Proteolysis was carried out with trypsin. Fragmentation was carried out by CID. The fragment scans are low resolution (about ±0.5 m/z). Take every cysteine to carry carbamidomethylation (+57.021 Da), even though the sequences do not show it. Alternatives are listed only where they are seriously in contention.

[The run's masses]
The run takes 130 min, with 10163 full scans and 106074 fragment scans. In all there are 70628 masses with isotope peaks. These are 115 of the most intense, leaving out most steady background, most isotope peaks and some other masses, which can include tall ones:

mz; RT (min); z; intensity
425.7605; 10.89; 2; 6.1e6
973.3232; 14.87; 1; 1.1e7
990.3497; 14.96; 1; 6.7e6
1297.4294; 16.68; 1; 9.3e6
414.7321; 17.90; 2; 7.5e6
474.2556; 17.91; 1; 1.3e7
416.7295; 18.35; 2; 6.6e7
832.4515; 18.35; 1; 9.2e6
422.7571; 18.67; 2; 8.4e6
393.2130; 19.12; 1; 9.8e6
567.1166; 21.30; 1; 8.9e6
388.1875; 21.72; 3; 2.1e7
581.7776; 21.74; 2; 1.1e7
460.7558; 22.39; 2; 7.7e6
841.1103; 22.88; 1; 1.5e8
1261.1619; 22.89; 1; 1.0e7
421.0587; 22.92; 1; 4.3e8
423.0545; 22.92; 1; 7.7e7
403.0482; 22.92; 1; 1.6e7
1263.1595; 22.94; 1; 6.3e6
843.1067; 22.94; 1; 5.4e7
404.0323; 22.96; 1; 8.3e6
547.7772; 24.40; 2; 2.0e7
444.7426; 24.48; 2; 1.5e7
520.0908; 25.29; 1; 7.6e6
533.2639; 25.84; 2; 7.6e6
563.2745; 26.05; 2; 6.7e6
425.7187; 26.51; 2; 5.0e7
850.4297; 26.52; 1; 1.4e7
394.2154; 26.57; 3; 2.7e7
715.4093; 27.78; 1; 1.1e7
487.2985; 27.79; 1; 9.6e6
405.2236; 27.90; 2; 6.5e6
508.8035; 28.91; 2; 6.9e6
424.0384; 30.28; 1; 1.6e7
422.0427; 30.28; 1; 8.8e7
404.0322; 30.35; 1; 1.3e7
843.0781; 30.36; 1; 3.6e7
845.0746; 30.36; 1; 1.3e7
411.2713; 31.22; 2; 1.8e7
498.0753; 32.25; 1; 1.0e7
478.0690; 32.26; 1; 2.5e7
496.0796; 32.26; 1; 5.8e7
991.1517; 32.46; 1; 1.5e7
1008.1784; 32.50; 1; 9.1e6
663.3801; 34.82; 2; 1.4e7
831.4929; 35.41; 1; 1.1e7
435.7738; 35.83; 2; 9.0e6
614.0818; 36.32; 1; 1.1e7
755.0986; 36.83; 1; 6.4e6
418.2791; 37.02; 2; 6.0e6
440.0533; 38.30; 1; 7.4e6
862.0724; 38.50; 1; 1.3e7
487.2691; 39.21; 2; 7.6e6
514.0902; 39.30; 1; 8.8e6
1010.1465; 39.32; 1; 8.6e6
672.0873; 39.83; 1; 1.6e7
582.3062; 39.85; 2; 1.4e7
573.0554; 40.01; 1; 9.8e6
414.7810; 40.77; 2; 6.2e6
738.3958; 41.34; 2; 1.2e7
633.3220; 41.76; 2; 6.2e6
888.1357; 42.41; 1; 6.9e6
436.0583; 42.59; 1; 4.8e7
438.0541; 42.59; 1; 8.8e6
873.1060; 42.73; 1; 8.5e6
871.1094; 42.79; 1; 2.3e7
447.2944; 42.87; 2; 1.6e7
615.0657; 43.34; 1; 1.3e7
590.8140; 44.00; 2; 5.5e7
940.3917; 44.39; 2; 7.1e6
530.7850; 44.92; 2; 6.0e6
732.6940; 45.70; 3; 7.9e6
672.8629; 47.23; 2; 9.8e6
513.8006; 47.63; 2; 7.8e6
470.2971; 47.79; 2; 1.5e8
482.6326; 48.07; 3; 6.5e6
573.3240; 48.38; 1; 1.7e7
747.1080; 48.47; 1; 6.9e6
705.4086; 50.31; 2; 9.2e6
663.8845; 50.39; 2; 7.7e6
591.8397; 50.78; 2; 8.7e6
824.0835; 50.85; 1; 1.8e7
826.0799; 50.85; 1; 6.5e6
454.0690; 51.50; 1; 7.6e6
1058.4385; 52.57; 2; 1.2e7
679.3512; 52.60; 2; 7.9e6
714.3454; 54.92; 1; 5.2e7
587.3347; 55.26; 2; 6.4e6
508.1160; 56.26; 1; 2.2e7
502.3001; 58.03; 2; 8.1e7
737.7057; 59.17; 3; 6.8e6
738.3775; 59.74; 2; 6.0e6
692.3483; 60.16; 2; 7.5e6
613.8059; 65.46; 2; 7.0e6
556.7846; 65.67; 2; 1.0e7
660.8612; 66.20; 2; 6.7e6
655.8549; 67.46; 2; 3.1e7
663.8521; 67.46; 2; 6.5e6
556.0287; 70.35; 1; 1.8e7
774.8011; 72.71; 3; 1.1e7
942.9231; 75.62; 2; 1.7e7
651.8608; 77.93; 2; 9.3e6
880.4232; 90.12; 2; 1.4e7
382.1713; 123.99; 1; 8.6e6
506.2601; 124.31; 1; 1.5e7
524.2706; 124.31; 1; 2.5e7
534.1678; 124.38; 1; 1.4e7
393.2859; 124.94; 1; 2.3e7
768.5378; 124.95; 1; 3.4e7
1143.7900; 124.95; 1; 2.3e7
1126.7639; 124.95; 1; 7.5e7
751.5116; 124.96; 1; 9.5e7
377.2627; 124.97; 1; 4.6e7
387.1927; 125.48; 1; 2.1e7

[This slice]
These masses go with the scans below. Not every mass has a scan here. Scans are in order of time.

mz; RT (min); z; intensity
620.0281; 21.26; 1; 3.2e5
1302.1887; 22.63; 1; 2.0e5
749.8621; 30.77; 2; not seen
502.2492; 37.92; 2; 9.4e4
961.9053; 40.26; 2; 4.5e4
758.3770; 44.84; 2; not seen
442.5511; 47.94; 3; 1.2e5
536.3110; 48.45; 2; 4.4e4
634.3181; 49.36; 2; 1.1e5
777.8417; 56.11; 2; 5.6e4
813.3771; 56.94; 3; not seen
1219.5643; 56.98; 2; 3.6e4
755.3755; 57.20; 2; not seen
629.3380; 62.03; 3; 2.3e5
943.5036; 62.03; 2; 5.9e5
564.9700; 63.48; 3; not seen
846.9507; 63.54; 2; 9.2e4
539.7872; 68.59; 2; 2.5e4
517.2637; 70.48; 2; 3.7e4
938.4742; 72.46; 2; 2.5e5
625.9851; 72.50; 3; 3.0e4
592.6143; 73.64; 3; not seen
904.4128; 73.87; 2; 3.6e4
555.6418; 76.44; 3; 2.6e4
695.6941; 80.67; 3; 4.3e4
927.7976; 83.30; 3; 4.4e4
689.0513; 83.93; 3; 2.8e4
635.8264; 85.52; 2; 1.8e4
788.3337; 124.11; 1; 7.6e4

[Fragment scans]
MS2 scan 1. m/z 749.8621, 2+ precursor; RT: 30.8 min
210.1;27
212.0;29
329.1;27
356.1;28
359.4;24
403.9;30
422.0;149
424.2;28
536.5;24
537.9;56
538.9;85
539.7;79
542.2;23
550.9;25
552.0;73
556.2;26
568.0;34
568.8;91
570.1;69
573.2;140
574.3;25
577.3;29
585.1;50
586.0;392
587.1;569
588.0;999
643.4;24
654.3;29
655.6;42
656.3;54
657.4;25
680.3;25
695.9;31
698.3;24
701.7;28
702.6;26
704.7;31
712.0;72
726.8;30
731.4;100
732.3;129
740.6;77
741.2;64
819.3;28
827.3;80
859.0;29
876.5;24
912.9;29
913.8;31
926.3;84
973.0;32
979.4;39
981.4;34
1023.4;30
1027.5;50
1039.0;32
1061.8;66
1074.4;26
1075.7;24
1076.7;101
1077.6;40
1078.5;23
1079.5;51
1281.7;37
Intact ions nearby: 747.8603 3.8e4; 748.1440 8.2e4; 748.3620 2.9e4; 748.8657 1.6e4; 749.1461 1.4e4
Identified fragments:
573.2: y(5)
926.3: b(9)
827.3: b(8)
1027.5: y(9)
1281.7: b(12)
1023.4: b(10)
654.3: y(6)-H2O
819.3: y(7)
329.1: y(3)-H2O
556.2: y(5)-NH3
680.3: b(7)
574.3: y(5) M+1
Peptide matches: {"AAEAEAHFVPEEAK": "probable"}

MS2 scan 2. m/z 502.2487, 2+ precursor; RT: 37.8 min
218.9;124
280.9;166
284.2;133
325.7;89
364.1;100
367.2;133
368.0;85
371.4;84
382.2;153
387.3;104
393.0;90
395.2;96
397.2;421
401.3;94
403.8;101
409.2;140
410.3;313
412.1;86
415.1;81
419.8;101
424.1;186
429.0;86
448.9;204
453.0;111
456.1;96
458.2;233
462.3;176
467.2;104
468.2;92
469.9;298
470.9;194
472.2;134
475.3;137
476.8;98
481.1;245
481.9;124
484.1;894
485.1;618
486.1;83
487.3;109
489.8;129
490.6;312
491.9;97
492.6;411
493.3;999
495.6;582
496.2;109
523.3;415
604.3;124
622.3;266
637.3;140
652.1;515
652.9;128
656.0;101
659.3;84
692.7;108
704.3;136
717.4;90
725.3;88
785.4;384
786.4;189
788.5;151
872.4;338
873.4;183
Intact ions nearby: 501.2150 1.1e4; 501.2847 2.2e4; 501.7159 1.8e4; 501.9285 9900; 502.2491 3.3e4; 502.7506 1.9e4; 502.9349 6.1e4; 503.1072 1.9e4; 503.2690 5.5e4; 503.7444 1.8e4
Identified fragments:
493.3: prec-H2O 2+
523.3: y(5)
785.4: y(7)
872.4: y(8)
622.3: y(6)
481.1: b(4)
786.4: y(7) M+1
424.1: y(4)
873.4: y(8) M+1
382.2: b(3)
637.3: b(6)
367.2: y(3)
218.9: b(2)
364.1: b(3)-H2O
Peptide matches: {"MSYVVGYGK": "secure"}

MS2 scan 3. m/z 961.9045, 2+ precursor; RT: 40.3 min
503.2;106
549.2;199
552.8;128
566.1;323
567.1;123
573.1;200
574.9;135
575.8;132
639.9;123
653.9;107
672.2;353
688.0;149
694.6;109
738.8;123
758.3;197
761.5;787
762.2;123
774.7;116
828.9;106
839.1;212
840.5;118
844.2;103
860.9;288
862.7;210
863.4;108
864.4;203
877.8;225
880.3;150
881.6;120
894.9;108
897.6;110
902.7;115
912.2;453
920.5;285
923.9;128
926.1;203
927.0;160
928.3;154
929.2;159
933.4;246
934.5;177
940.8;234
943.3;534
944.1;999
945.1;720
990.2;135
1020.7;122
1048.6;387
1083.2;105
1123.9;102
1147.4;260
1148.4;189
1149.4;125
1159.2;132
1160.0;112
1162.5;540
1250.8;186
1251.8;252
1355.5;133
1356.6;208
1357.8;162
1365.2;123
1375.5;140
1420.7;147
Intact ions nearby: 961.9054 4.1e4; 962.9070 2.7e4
Identified fragments:
761.5: y(7)
1162.5: b(13)
1048.6: y(10)
860.9: y(18) 2+
1147.4: y(11)
933.4: y(9)
1356.6: b(15)-H2O
549.2: y(5)
758.3: b(9)-H2O
1148.4: y(11) M+1
934.5: y(9) M+1
1357.8: b(15)-H2O M+1
1420.7: y(14)
503.2: b(6)
Peptide matches: {"AMGDGAGSEVDGDPDLSSSR": "probable"}

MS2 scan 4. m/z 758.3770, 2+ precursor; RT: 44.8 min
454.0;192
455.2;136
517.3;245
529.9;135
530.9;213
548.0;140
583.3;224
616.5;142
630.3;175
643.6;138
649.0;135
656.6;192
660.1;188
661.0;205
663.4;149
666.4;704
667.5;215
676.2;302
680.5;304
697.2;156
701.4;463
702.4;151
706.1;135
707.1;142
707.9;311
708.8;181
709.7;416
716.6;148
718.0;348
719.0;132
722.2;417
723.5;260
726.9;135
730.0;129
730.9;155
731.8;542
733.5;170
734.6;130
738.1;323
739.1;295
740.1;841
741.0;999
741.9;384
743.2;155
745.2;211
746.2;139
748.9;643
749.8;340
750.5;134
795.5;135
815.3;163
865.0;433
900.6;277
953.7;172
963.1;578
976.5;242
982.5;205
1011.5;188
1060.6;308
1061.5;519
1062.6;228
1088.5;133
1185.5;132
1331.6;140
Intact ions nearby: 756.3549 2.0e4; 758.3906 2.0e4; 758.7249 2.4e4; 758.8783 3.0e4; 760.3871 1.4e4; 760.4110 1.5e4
Identified fragments:
666.4: y(12) 2+
701.4: y(7)
517.3: y(5)
982.5: b(9)-NH3
630.3: y(6)
815.3: b(7)
1331.6: y(12)
1088.5: y(10)
1185.5: b(11)
Peptide matches: {"AINECNLALDASPK": "probable"}

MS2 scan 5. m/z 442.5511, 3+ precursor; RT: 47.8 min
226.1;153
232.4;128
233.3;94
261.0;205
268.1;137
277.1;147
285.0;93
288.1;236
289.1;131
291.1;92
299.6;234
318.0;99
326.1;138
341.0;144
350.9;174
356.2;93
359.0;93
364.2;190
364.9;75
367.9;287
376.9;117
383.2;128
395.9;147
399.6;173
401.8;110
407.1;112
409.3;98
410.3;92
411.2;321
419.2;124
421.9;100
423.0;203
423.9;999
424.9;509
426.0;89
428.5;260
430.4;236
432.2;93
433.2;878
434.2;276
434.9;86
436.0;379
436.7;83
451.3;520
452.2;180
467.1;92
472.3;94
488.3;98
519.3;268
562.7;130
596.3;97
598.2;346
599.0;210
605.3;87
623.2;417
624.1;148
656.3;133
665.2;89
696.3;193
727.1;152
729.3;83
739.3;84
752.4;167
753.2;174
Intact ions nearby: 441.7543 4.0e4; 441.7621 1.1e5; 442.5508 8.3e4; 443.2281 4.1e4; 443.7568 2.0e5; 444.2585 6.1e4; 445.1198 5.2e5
Identified fragments:
433.2: y(3)-H2O
451.3: y(3)
598.2: y(4)
434.2: y(3)-H2O M+1
519.3: b(8) 2+
288.1: y(2)
364.2: b(6) 2+
452.2: y(3) M+1
727.1: b(6)
562.7: y(8) 2+
596.3: b(5)
467.1: b(4)
729.3: y(5)
Peptide matches: {"SIHEEMFYLR as its M+1 isotope": "favoured"}

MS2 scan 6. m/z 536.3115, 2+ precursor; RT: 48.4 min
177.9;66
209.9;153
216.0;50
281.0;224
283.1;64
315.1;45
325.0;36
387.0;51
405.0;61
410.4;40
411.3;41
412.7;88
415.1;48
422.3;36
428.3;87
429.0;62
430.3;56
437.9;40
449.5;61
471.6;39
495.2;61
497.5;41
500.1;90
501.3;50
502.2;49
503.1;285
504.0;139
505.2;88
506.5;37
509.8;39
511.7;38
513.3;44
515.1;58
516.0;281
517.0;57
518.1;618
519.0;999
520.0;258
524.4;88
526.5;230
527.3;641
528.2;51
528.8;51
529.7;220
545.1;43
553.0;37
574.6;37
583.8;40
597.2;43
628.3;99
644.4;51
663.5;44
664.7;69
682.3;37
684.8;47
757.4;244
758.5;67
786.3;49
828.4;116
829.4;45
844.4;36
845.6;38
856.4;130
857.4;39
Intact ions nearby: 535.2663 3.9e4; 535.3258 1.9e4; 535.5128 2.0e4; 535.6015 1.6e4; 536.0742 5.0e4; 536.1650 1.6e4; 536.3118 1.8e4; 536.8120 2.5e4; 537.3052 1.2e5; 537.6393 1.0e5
Identified fragments:
757.4: y(7)
856.4: y(8)
428.3: b(4)
758.5: y(7) M+1
644.4: y(6)
216.0: b(2)
315.1: b(3)
411.3: b(4)-NH3
857.4: y(8) M+1
Peptide matches: {"NTVLVDALAR": "probable"}

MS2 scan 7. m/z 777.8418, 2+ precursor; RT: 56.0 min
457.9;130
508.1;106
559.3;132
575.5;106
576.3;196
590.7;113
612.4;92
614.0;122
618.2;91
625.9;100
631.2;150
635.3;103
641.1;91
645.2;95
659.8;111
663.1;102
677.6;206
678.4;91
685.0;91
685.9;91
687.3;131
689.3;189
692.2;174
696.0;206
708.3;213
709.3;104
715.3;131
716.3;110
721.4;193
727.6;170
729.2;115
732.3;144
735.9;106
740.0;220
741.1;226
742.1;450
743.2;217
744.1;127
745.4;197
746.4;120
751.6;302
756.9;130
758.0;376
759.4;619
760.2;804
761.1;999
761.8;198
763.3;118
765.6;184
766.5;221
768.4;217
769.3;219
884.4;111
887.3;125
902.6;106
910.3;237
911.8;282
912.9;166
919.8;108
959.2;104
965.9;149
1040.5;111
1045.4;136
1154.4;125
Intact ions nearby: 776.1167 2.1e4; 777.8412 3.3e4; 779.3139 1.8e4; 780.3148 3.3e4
Identified fragments:
910.3: y(8)
721.4: y(13) 2+
692.2: y(6)
1154.4: y(10)
763.3: y(7)
635.3: y(5)
645.2: b(6)
Peptide matches: {"ISAEDEM[Oxidation]AGMDLTR": "probable"}

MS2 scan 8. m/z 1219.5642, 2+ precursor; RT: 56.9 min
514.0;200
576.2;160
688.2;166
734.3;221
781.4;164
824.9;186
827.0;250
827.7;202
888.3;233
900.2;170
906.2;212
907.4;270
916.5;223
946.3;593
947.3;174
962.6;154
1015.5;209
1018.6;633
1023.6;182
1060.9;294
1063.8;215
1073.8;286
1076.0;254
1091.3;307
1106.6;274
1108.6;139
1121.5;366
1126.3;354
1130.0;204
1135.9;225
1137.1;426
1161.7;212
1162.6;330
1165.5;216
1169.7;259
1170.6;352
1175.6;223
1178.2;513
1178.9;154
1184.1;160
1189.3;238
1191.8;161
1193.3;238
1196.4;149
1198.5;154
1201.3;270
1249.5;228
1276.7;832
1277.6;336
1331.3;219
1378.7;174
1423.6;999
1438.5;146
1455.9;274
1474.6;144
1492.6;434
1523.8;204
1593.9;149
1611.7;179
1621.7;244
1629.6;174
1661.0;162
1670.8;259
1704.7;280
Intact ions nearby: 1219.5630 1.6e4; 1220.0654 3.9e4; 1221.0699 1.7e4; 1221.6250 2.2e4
Identified fragments:
1423.6: y(14)
1276.7: y(13)
1018.6: y(20) 2+
946.3: y(10)
1492.6: b(14)
1277.6: y(13) M+1
1162.6: b(11)
1704.7: b(16)
1076.0: y(21) 2+
1621.7: y(16)
1189.3: y(12)
888.3: a(9)
1249.5: b(12)
916.5: b(9)
734.3: y(8)
1015.5: b(10)
1378.7: b(13)
947.3: y(10) M+1
688.2: b(7)
576.2: y(6)
1474.6: b(14)-H2O
Peptide matches: {"STVDPSTEVVFSENPDSAAVDSGK": "secure"}

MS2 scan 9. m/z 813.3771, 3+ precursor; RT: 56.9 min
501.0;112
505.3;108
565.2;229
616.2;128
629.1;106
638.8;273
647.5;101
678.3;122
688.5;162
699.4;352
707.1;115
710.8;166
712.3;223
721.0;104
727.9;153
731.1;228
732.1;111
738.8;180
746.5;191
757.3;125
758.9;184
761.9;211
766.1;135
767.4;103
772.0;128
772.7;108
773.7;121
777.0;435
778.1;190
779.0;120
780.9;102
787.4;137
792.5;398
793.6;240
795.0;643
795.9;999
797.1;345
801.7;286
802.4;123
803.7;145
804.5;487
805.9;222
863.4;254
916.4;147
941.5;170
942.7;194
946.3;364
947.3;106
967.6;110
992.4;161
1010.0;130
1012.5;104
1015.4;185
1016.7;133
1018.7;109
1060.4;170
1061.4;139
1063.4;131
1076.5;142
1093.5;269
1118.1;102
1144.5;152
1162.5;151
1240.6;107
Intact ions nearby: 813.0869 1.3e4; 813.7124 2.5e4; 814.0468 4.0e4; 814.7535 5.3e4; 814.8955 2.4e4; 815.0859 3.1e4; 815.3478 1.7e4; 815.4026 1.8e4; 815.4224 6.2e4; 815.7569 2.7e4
The same neutral mass as scan 8, at another charge and at about the same time. Recurring here: that scan's b(9), b(10), b(11), y(10) and y(20) 2+.
Identified fragments:
795.0: b(15) 2+
946.3: y(10)
638.8: y(13) 2+
712.3: y(14) 2+
761.9: y(15) 2+
1015.4: b(10)
1060.4: y(11)
1144.5: b(11)-H2O
1162.5: b(11)
916.4: b(9)
1061.4: y(11) M+1
967.6: b(19) 2+
1018.7: y(20) 2+
505.3: y(5)
947.3: y(10) M+1
1118.1: b(22) 2+
Peptide matches: {"STVDPSTEVVFSENPDSAAVDSGK": "probable"}

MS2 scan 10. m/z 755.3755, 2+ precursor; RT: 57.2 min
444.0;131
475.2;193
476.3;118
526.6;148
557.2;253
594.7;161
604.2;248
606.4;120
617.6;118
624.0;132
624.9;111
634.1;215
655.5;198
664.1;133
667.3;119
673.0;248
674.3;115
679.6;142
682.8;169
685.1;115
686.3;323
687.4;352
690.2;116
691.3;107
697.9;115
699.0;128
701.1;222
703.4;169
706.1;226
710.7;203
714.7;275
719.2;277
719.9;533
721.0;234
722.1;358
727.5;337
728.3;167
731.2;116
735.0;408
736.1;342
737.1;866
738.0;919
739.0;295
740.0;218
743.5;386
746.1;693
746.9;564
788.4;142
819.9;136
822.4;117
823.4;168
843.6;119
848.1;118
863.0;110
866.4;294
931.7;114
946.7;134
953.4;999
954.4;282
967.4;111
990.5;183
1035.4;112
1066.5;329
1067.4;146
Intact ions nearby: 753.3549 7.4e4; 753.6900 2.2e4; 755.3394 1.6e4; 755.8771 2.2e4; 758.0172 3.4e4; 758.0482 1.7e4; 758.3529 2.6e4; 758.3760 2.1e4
Identified fragments:
953.4: y(8)
746.1: prec-H2O 2+
1066.5: y(9)
866.4: y(7)
954.4: y(8) M+1
557.2: b(5)
604.2: y(5)
475.2: y(4)
1067.4: y(9) M+1
444.0: b(4)
699.0: y(12) 2+
1035.4: b(9)
Peptide matches: {"LSDQLSDFETLNK": "secure"}

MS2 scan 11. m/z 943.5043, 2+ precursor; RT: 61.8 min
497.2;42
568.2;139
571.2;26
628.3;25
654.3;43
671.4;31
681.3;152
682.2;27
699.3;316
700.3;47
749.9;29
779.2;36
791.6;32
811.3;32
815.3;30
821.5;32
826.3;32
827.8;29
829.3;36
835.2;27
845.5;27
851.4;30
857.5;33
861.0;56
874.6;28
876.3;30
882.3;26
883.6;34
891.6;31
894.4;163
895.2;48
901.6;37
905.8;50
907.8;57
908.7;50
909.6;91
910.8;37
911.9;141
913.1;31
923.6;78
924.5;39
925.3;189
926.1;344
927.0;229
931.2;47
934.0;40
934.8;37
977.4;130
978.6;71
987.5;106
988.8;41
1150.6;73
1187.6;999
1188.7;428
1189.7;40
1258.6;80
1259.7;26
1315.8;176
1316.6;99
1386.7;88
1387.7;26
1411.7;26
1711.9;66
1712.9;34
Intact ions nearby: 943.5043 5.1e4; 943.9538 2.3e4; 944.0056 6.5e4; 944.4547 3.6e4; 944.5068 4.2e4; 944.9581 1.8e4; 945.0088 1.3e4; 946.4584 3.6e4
Identified fragments:
1187.6: y(11)
1188.7: y(11) M+1
699.3: b(8)
1315.8: y(13)
681.3: b(8)-H2O
977.4: y(9)
1316.6: y(13) M+1
909.6: b(10)
1386.7: y(14)
1258.6: y(12)
1711.9: b(18)
910.8: b(10) M+1
1712.9: b(18) M+1
891.6: b(10)-H2O
671.4: a(8)
851.4: y(17) 2+
682.2: b(8)-H2O M+1
1387.7: y(14) M+1
1259.7: y(12) M+1
571.2: b(6)
628.3: b(7)
Peptide matches: {"ALSEVAGAPLPYDSVAAVR": "probable"}

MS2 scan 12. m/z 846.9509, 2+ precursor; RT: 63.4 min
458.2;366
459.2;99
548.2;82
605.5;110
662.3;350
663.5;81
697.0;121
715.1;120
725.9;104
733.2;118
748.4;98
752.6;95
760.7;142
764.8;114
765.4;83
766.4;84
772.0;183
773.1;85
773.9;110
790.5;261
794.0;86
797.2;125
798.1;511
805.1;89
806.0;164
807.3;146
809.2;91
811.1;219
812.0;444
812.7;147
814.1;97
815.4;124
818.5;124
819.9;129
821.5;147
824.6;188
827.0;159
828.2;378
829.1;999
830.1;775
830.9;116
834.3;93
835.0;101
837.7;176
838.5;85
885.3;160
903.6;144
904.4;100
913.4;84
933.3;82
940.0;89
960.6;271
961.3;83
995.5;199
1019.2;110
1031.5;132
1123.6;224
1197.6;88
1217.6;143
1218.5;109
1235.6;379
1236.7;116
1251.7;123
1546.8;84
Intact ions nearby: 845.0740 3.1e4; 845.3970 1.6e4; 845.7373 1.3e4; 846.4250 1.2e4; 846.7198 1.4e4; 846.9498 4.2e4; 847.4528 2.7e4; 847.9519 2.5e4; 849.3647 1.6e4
Identified fragments:
1235.6: b(11)
458.2: y(4)
662.3: y(6)
960.6: y(9)
790.5: y(7)
1123.6: y(10)
903.6: y(8)
1217.6: b(11)-H2O
1031.5: b(9)
1251.7: y(11)
1236.7: b(11) M+1
605.5: y(5)
1218.5: b(11)-H2O M+1
725.9: y(13) 2+
904.4: y(8) M+1
459.2: y(4) M+1
1546.8: b(14)
663.5: y(6) M+1
Peptide matches: {"ELAQQYGIQGFPTIK": "secure"}

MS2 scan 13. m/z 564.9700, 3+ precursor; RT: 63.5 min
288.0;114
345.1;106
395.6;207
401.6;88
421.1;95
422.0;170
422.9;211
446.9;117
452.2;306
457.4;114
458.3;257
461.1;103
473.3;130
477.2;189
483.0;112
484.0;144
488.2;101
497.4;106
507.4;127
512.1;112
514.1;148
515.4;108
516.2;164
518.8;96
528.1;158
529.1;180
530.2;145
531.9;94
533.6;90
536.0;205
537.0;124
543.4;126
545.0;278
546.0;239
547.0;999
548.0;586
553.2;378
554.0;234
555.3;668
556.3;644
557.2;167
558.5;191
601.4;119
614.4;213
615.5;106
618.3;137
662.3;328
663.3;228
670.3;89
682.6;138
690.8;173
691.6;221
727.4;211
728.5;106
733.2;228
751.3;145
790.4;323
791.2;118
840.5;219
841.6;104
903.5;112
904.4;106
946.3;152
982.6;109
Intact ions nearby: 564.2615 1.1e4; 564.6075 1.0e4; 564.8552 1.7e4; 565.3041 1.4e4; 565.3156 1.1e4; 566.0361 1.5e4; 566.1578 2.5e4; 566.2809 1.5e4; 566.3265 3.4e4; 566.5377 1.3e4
Same neutral mass as scan 12, at another charge and at about the same time. Shared peaks include scan 12's y(4), y(6) and y(7).
Identified fragments:
662.3: y(6)
790.4: y(7)
452.2: y(8) 2+ or b(8) 2+
545.0: b(10) 2+
458.3: y(4)
733.2: b(6)
395.6: b(7) 2+ or y(7) 2+
690.8: y(12) 2+
516.2: b(9) 2+
618.3: b(11) 2+
903.5: y(8) or b(8)
Peptide matches: {"ELAQQYGIQGFPTIK": "probable"}

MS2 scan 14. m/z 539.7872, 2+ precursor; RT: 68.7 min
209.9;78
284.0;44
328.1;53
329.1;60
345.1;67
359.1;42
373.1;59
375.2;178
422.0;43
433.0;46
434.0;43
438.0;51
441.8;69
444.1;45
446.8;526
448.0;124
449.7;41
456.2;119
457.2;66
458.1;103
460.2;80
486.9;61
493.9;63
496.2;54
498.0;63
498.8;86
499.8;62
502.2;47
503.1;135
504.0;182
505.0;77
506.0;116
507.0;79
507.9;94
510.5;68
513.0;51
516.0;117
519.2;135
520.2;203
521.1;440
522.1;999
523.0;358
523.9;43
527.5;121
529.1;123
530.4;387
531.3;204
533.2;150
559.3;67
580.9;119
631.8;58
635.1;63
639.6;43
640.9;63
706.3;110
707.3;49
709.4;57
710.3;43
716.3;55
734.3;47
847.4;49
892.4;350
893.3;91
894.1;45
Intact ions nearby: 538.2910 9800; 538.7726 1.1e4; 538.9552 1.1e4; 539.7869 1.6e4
Identified fragments:
446.8: y(7) 2+
530.4: prec-H2O 2+
892.4: y(7)
520.2: b(4)
706.3: y(6)
893.3: y(7) M+1
559.3: y(5)
373.1: b(3)
716.3: b(6)-H2O
328.1: y(3)-NH3
707.3: y(6) M+1
847.4: b(7)
502.2: b(4)-H2O
734.3: b(6)
444.1: y(4)
Peptide matches: {"SVWFDVIGR": "secure"}

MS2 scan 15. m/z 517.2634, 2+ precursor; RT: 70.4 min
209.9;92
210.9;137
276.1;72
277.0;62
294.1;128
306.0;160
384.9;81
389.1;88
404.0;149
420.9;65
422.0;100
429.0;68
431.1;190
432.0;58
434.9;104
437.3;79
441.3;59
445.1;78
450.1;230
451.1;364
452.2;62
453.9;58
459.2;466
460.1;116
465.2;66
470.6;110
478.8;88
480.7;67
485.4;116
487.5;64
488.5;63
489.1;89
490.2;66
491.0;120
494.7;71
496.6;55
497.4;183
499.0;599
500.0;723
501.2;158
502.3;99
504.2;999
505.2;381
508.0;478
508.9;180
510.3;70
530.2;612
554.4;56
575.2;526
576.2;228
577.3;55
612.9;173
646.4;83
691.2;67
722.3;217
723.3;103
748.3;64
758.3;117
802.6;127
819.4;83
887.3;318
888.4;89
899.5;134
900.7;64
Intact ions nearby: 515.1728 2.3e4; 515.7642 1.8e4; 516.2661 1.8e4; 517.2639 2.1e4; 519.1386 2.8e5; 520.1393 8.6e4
Identified fragments:
504.2: y(4)
530.2: b(5)
575.2: y(5)
508.0: prec-H2O 2+
459.2: b(4)
505.2: y(4) M+1
887.3: b(8)
576.2: y(5) M+1
722.3: y(6)
294.1: b(3)-H2O
758.3: b(7)
460.1: b(4) M+1
723.3: y(6) M+1
888.4: b(8) M+1
389.1: y(3)
276.1: y(2)
441.3: b(4)-H2O
Peptide matches: {"[Gln->pyro-Glu]-QSIFADIEK": "secure"}

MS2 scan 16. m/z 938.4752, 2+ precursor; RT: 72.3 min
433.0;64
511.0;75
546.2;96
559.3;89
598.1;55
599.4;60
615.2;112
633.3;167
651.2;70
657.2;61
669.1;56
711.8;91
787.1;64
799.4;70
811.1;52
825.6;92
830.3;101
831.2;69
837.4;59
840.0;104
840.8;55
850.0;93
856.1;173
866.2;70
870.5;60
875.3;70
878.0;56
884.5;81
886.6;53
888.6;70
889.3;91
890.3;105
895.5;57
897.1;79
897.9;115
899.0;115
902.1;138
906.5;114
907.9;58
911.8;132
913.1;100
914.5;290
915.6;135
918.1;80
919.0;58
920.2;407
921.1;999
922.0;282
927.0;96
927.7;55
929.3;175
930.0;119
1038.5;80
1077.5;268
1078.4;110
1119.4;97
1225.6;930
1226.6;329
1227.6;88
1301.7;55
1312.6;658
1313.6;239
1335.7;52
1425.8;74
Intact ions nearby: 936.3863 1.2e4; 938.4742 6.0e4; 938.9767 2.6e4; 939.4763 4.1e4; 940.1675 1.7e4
Identified fragments:
1225.6: y(11)
1312.6: y(12)
1226.6: y(11) M+1
914.5: y(8)
1313.6: y(12) M+1
929.3: prec-H2O 2+
633.3: b(6)-H2O
915.6: y(8) M+1
546.2: b(5)-H2O
559.3: y(5)
1425.8: y(13)
651.2: b(6)
787.1: y(14) 2+
433.0: b(4)-H2O
Peptide matches: {"ESSFLSPDVNLQELAAR": "probable"}

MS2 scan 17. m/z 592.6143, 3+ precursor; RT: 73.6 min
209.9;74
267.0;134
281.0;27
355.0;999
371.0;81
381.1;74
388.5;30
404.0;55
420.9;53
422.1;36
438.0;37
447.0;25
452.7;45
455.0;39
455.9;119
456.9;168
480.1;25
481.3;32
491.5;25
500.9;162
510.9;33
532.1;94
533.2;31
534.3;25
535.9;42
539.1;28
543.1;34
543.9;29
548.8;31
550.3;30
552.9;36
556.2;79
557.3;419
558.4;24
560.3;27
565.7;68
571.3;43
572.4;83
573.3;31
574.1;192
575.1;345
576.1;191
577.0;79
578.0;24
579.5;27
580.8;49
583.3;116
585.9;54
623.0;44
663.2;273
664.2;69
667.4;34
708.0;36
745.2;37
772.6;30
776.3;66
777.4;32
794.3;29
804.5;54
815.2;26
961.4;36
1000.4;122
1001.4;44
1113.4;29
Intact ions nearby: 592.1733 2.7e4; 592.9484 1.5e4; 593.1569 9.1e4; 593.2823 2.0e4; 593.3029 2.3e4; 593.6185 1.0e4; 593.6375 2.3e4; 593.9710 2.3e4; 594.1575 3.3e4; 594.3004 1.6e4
Identified fragments:
557.3: b(10) 2+
663.2: y(5)
500.9: b(9) 2+
267.0: y(4) 2+
1000.4: b(9)
532.1: y(4)
664.2: y(5) M+1
776.3: y(6)
1001.4: b(9) M+1
708.0: y(12) 2+
961.4: y(8)
481.3: y(8) 2+
777.4: y(6) M+1
533.2: y(4) M+1
1113.4: b(10)
815.2: b(7)
Peptide matches: {"TMEINPENAIMDELR": "probable"}

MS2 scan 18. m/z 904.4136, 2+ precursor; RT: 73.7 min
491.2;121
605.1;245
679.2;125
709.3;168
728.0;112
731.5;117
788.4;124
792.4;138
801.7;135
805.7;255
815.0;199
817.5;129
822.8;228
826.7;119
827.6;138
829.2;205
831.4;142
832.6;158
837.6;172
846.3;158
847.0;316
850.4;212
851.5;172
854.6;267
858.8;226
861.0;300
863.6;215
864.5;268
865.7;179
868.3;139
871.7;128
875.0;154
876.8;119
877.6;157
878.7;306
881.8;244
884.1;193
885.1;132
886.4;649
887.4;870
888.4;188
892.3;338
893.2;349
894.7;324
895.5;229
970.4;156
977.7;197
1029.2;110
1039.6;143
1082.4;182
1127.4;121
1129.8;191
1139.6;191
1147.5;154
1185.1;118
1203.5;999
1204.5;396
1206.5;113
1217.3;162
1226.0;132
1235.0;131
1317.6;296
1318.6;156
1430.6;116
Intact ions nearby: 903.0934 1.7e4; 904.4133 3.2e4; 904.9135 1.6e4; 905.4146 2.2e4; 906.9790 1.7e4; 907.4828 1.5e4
Identified fragments:
1203.5: y(10)
1204.5: y(10) M+1
1317.6: y(11)
605.1: b(5)
863.6: y(7)
1318.6: y(11) M+1
831.4: b(7)
792.4: y(6)
679.2: y(5)
491.2: b(4)
1430.6: y(12)
Peptide matches: {"TM[Oxidation]EINPENAIM[Oxidation]DELR": "secure"}

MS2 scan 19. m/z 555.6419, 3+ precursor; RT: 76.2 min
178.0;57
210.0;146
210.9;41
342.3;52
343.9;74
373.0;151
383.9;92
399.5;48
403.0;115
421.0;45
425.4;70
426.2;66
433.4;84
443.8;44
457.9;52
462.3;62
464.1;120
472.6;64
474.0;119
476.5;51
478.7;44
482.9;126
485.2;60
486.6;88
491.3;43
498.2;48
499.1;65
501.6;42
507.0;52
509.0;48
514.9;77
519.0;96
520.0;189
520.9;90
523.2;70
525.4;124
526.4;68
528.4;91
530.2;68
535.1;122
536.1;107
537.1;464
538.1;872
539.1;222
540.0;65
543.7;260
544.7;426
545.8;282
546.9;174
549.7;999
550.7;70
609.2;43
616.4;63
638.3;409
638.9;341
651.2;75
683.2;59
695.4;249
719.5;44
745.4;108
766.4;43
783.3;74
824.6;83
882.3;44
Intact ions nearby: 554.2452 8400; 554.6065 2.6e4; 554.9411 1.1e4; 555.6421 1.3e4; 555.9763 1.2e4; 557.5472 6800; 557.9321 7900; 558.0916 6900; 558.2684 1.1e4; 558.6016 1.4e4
Identified fragments:
549.7: prec-H2O 3+
538.1: y(4)
638.3: y(11) 2+
695.4: y(12) 2+
539.1: y(4) M+1
482.9: y(8) 2+
464.1: y(12) 3+
474.0: y(8)-H2O 2+
383.9: y(6) 2+
433.4: y(7) 2+
425.4: y(3)
766.4: y(6)
Peptide matches: {"QFNPDVVVDLIHLR": "secure"}

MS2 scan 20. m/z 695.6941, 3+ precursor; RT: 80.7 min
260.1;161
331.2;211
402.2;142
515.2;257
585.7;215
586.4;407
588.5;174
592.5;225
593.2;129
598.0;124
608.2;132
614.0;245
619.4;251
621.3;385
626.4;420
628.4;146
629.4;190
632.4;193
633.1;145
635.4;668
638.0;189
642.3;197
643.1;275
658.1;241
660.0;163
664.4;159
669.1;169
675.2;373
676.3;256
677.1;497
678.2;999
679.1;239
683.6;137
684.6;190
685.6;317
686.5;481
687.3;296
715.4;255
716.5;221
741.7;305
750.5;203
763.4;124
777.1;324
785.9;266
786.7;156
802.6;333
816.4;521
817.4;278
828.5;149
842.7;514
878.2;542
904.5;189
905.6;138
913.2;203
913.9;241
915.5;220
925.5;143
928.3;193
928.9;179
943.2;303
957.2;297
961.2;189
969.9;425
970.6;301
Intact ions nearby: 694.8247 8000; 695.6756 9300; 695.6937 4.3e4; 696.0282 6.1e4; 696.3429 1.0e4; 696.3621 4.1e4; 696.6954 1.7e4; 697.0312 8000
Identified fragments:
635.4: b(12) 2+
878.2: b(17) 2+
816.4: y(8)
842.7: b(16) 2+
969.9: b(19) 2+
626.4: b(12)-H2O 2+
586.4: y(6)
685.6: b(13) 2+
957.2: y(18) 2+
817.4: y(8) M+1
785.9: b(15) 2+
515.2: y(5)
715.4: y(7)
915.5: y(9)
585.7: b(11) 2+
331.2: y(3)
750.5: b(14) 2+
588.5: y(11) 2+
260.1: y(2)
402.2: y(4)
Peptide matches: {"ATPAHPTYAEMVTEAIAALK": "secure"}

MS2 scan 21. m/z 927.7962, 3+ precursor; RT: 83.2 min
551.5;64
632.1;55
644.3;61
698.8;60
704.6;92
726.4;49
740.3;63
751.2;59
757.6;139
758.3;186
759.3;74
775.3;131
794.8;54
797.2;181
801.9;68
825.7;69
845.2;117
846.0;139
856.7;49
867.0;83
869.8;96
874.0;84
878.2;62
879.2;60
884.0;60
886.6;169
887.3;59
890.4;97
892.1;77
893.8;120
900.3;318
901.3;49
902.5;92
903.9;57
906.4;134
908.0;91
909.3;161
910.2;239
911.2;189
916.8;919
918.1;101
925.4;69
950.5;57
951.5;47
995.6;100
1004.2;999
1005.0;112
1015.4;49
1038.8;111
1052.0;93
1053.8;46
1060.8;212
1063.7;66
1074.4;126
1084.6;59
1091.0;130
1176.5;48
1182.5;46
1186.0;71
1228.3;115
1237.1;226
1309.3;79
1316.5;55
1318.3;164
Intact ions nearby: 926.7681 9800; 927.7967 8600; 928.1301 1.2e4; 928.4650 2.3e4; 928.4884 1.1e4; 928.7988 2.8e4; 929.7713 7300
Identified fragments:
1004.2: y(19) 2+
916.8: b(18) 2+
1060.8: y(20) 2+
758.3: b(7)-NH3
1318.3: b(25) 2+
775.3: b(7)
1074.4: b(10)
759.3: b(7)-NH3 M+1
1063.7: y(9)
551.5: y(4)
644.3: b(6)-H2O
950.5: y(8)
1316.5: b(13)
1182.5: y(22) 2+
Peptide matches: {"NTTTMLLPSDAGNPSSMIAQSLQIYK": "probable"}

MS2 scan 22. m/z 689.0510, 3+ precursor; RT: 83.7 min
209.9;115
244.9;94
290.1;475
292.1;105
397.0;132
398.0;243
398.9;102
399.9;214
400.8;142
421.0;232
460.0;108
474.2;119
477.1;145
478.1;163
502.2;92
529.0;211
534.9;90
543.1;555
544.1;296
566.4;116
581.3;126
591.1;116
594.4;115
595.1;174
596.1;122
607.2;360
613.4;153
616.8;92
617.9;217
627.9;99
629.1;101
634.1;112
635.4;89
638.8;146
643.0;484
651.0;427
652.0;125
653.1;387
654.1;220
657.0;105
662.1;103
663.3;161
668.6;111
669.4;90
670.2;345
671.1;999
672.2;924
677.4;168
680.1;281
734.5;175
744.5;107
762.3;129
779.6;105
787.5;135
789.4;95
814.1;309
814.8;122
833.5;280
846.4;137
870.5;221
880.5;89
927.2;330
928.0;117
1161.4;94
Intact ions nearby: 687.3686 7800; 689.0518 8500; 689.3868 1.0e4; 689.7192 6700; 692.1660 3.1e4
Identified fragments:
543.1: y(5)
927.2: y(17) 2+
814.1: y(15) 2+
833.5: b(8)
870.5: y(16) 2+
734.5: b(7)
787.5: y(7)
581.3: y(10) 2+
1161.4: y(10)
502.2: b(10) 2+
616.8: y(11) 2+
635.4: b(6)
Peptide matches: {"IVLIPVVVAVDCPFPPSDK": "secure"}

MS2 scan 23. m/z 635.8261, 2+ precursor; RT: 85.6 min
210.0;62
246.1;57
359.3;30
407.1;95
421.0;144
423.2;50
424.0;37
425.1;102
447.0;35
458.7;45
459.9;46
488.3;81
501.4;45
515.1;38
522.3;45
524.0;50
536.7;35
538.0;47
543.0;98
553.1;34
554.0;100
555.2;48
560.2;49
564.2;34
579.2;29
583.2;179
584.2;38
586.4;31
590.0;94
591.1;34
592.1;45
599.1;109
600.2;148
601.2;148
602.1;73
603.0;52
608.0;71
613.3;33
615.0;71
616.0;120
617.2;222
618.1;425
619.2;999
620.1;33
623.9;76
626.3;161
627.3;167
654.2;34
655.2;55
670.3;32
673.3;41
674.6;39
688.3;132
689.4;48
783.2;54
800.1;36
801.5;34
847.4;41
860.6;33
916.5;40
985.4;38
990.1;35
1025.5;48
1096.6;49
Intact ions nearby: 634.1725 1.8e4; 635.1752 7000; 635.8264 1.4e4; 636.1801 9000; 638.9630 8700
Identified fragments:
617.2: y(5)
583.2: b(5)
626.3: a(6)
600.2: y(5)-NH3
688.3: y(6)
488.3: y(4)
246.1: y(2)
783.2: b(7)
1096.6: b(10)
689.4: y(6) M+1
1025.5: b(9)
584.2: b(5) M+1
654.2: b(6)
670.3: y(6)-H2O
359.3: y(3)
Peptide matches: {"[Gln->pyro-Glu]-QIMNLAEELAR": "secure"}

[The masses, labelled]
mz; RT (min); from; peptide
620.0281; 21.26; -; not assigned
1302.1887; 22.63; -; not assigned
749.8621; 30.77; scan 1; AAEAEAHFVPEEAK
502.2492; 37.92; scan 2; MSYVVGYGK
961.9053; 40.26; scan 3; AMGDGAGSEVDGDPDLSSSR
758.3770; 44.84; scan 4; AINECNLALDASPK
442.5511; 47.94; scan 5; SIHEEMFYLR as its M+1 isotope (uncertain)
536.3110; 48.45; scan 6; NTVLVDALAR
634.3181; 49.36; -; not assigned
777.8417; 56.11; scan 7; ISAEDEM[Oxidation]AGMDLTR
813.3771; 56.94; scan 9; STVDPSTEVVFSENPDSAAVDSGK
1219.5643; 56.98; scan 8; STVDPSTEVVFSENPDSAAVDSGK
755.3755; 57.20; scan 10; LSDQLSDFETLNK
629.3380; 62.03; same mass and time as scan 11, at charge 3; ALSEVAGAPLPYDSVAAVR
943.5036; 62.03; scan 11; ALSEVAGAPLPYDSVAAVR
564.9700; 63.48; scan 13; ELAQQYGIQGFPTIK
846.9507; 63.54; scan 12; ELAQQYGIQGFPTIK
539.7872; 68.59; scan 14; SVWFDVIGR
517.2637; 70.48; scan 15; [Gln->pyro-Glu]-QSIFADIEK
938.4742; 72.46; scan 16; ESSFLSPDVNLQELAAR
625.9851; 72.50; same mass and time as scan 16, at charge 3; ESSFLSPDVNLQELAAR
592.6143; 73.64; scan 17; TMEINPENAIMDELR
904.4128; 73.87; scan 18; TM[Oxidation]EINPENAIM[Oxidation]DELR
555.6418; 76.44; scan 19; QFNPDVVVDLIHLR
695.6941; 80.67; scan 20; ATPAHPTYAEMVTEAIAALK
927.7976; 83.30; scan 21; NTTTMLLPSDAGNPSSMIAQSLQIYK
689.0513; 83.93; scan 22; IVLIPVVVAVDCPFPPSDK
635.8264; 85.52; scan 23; [Gln->pyro-Glu]-QIMNLAEELAR
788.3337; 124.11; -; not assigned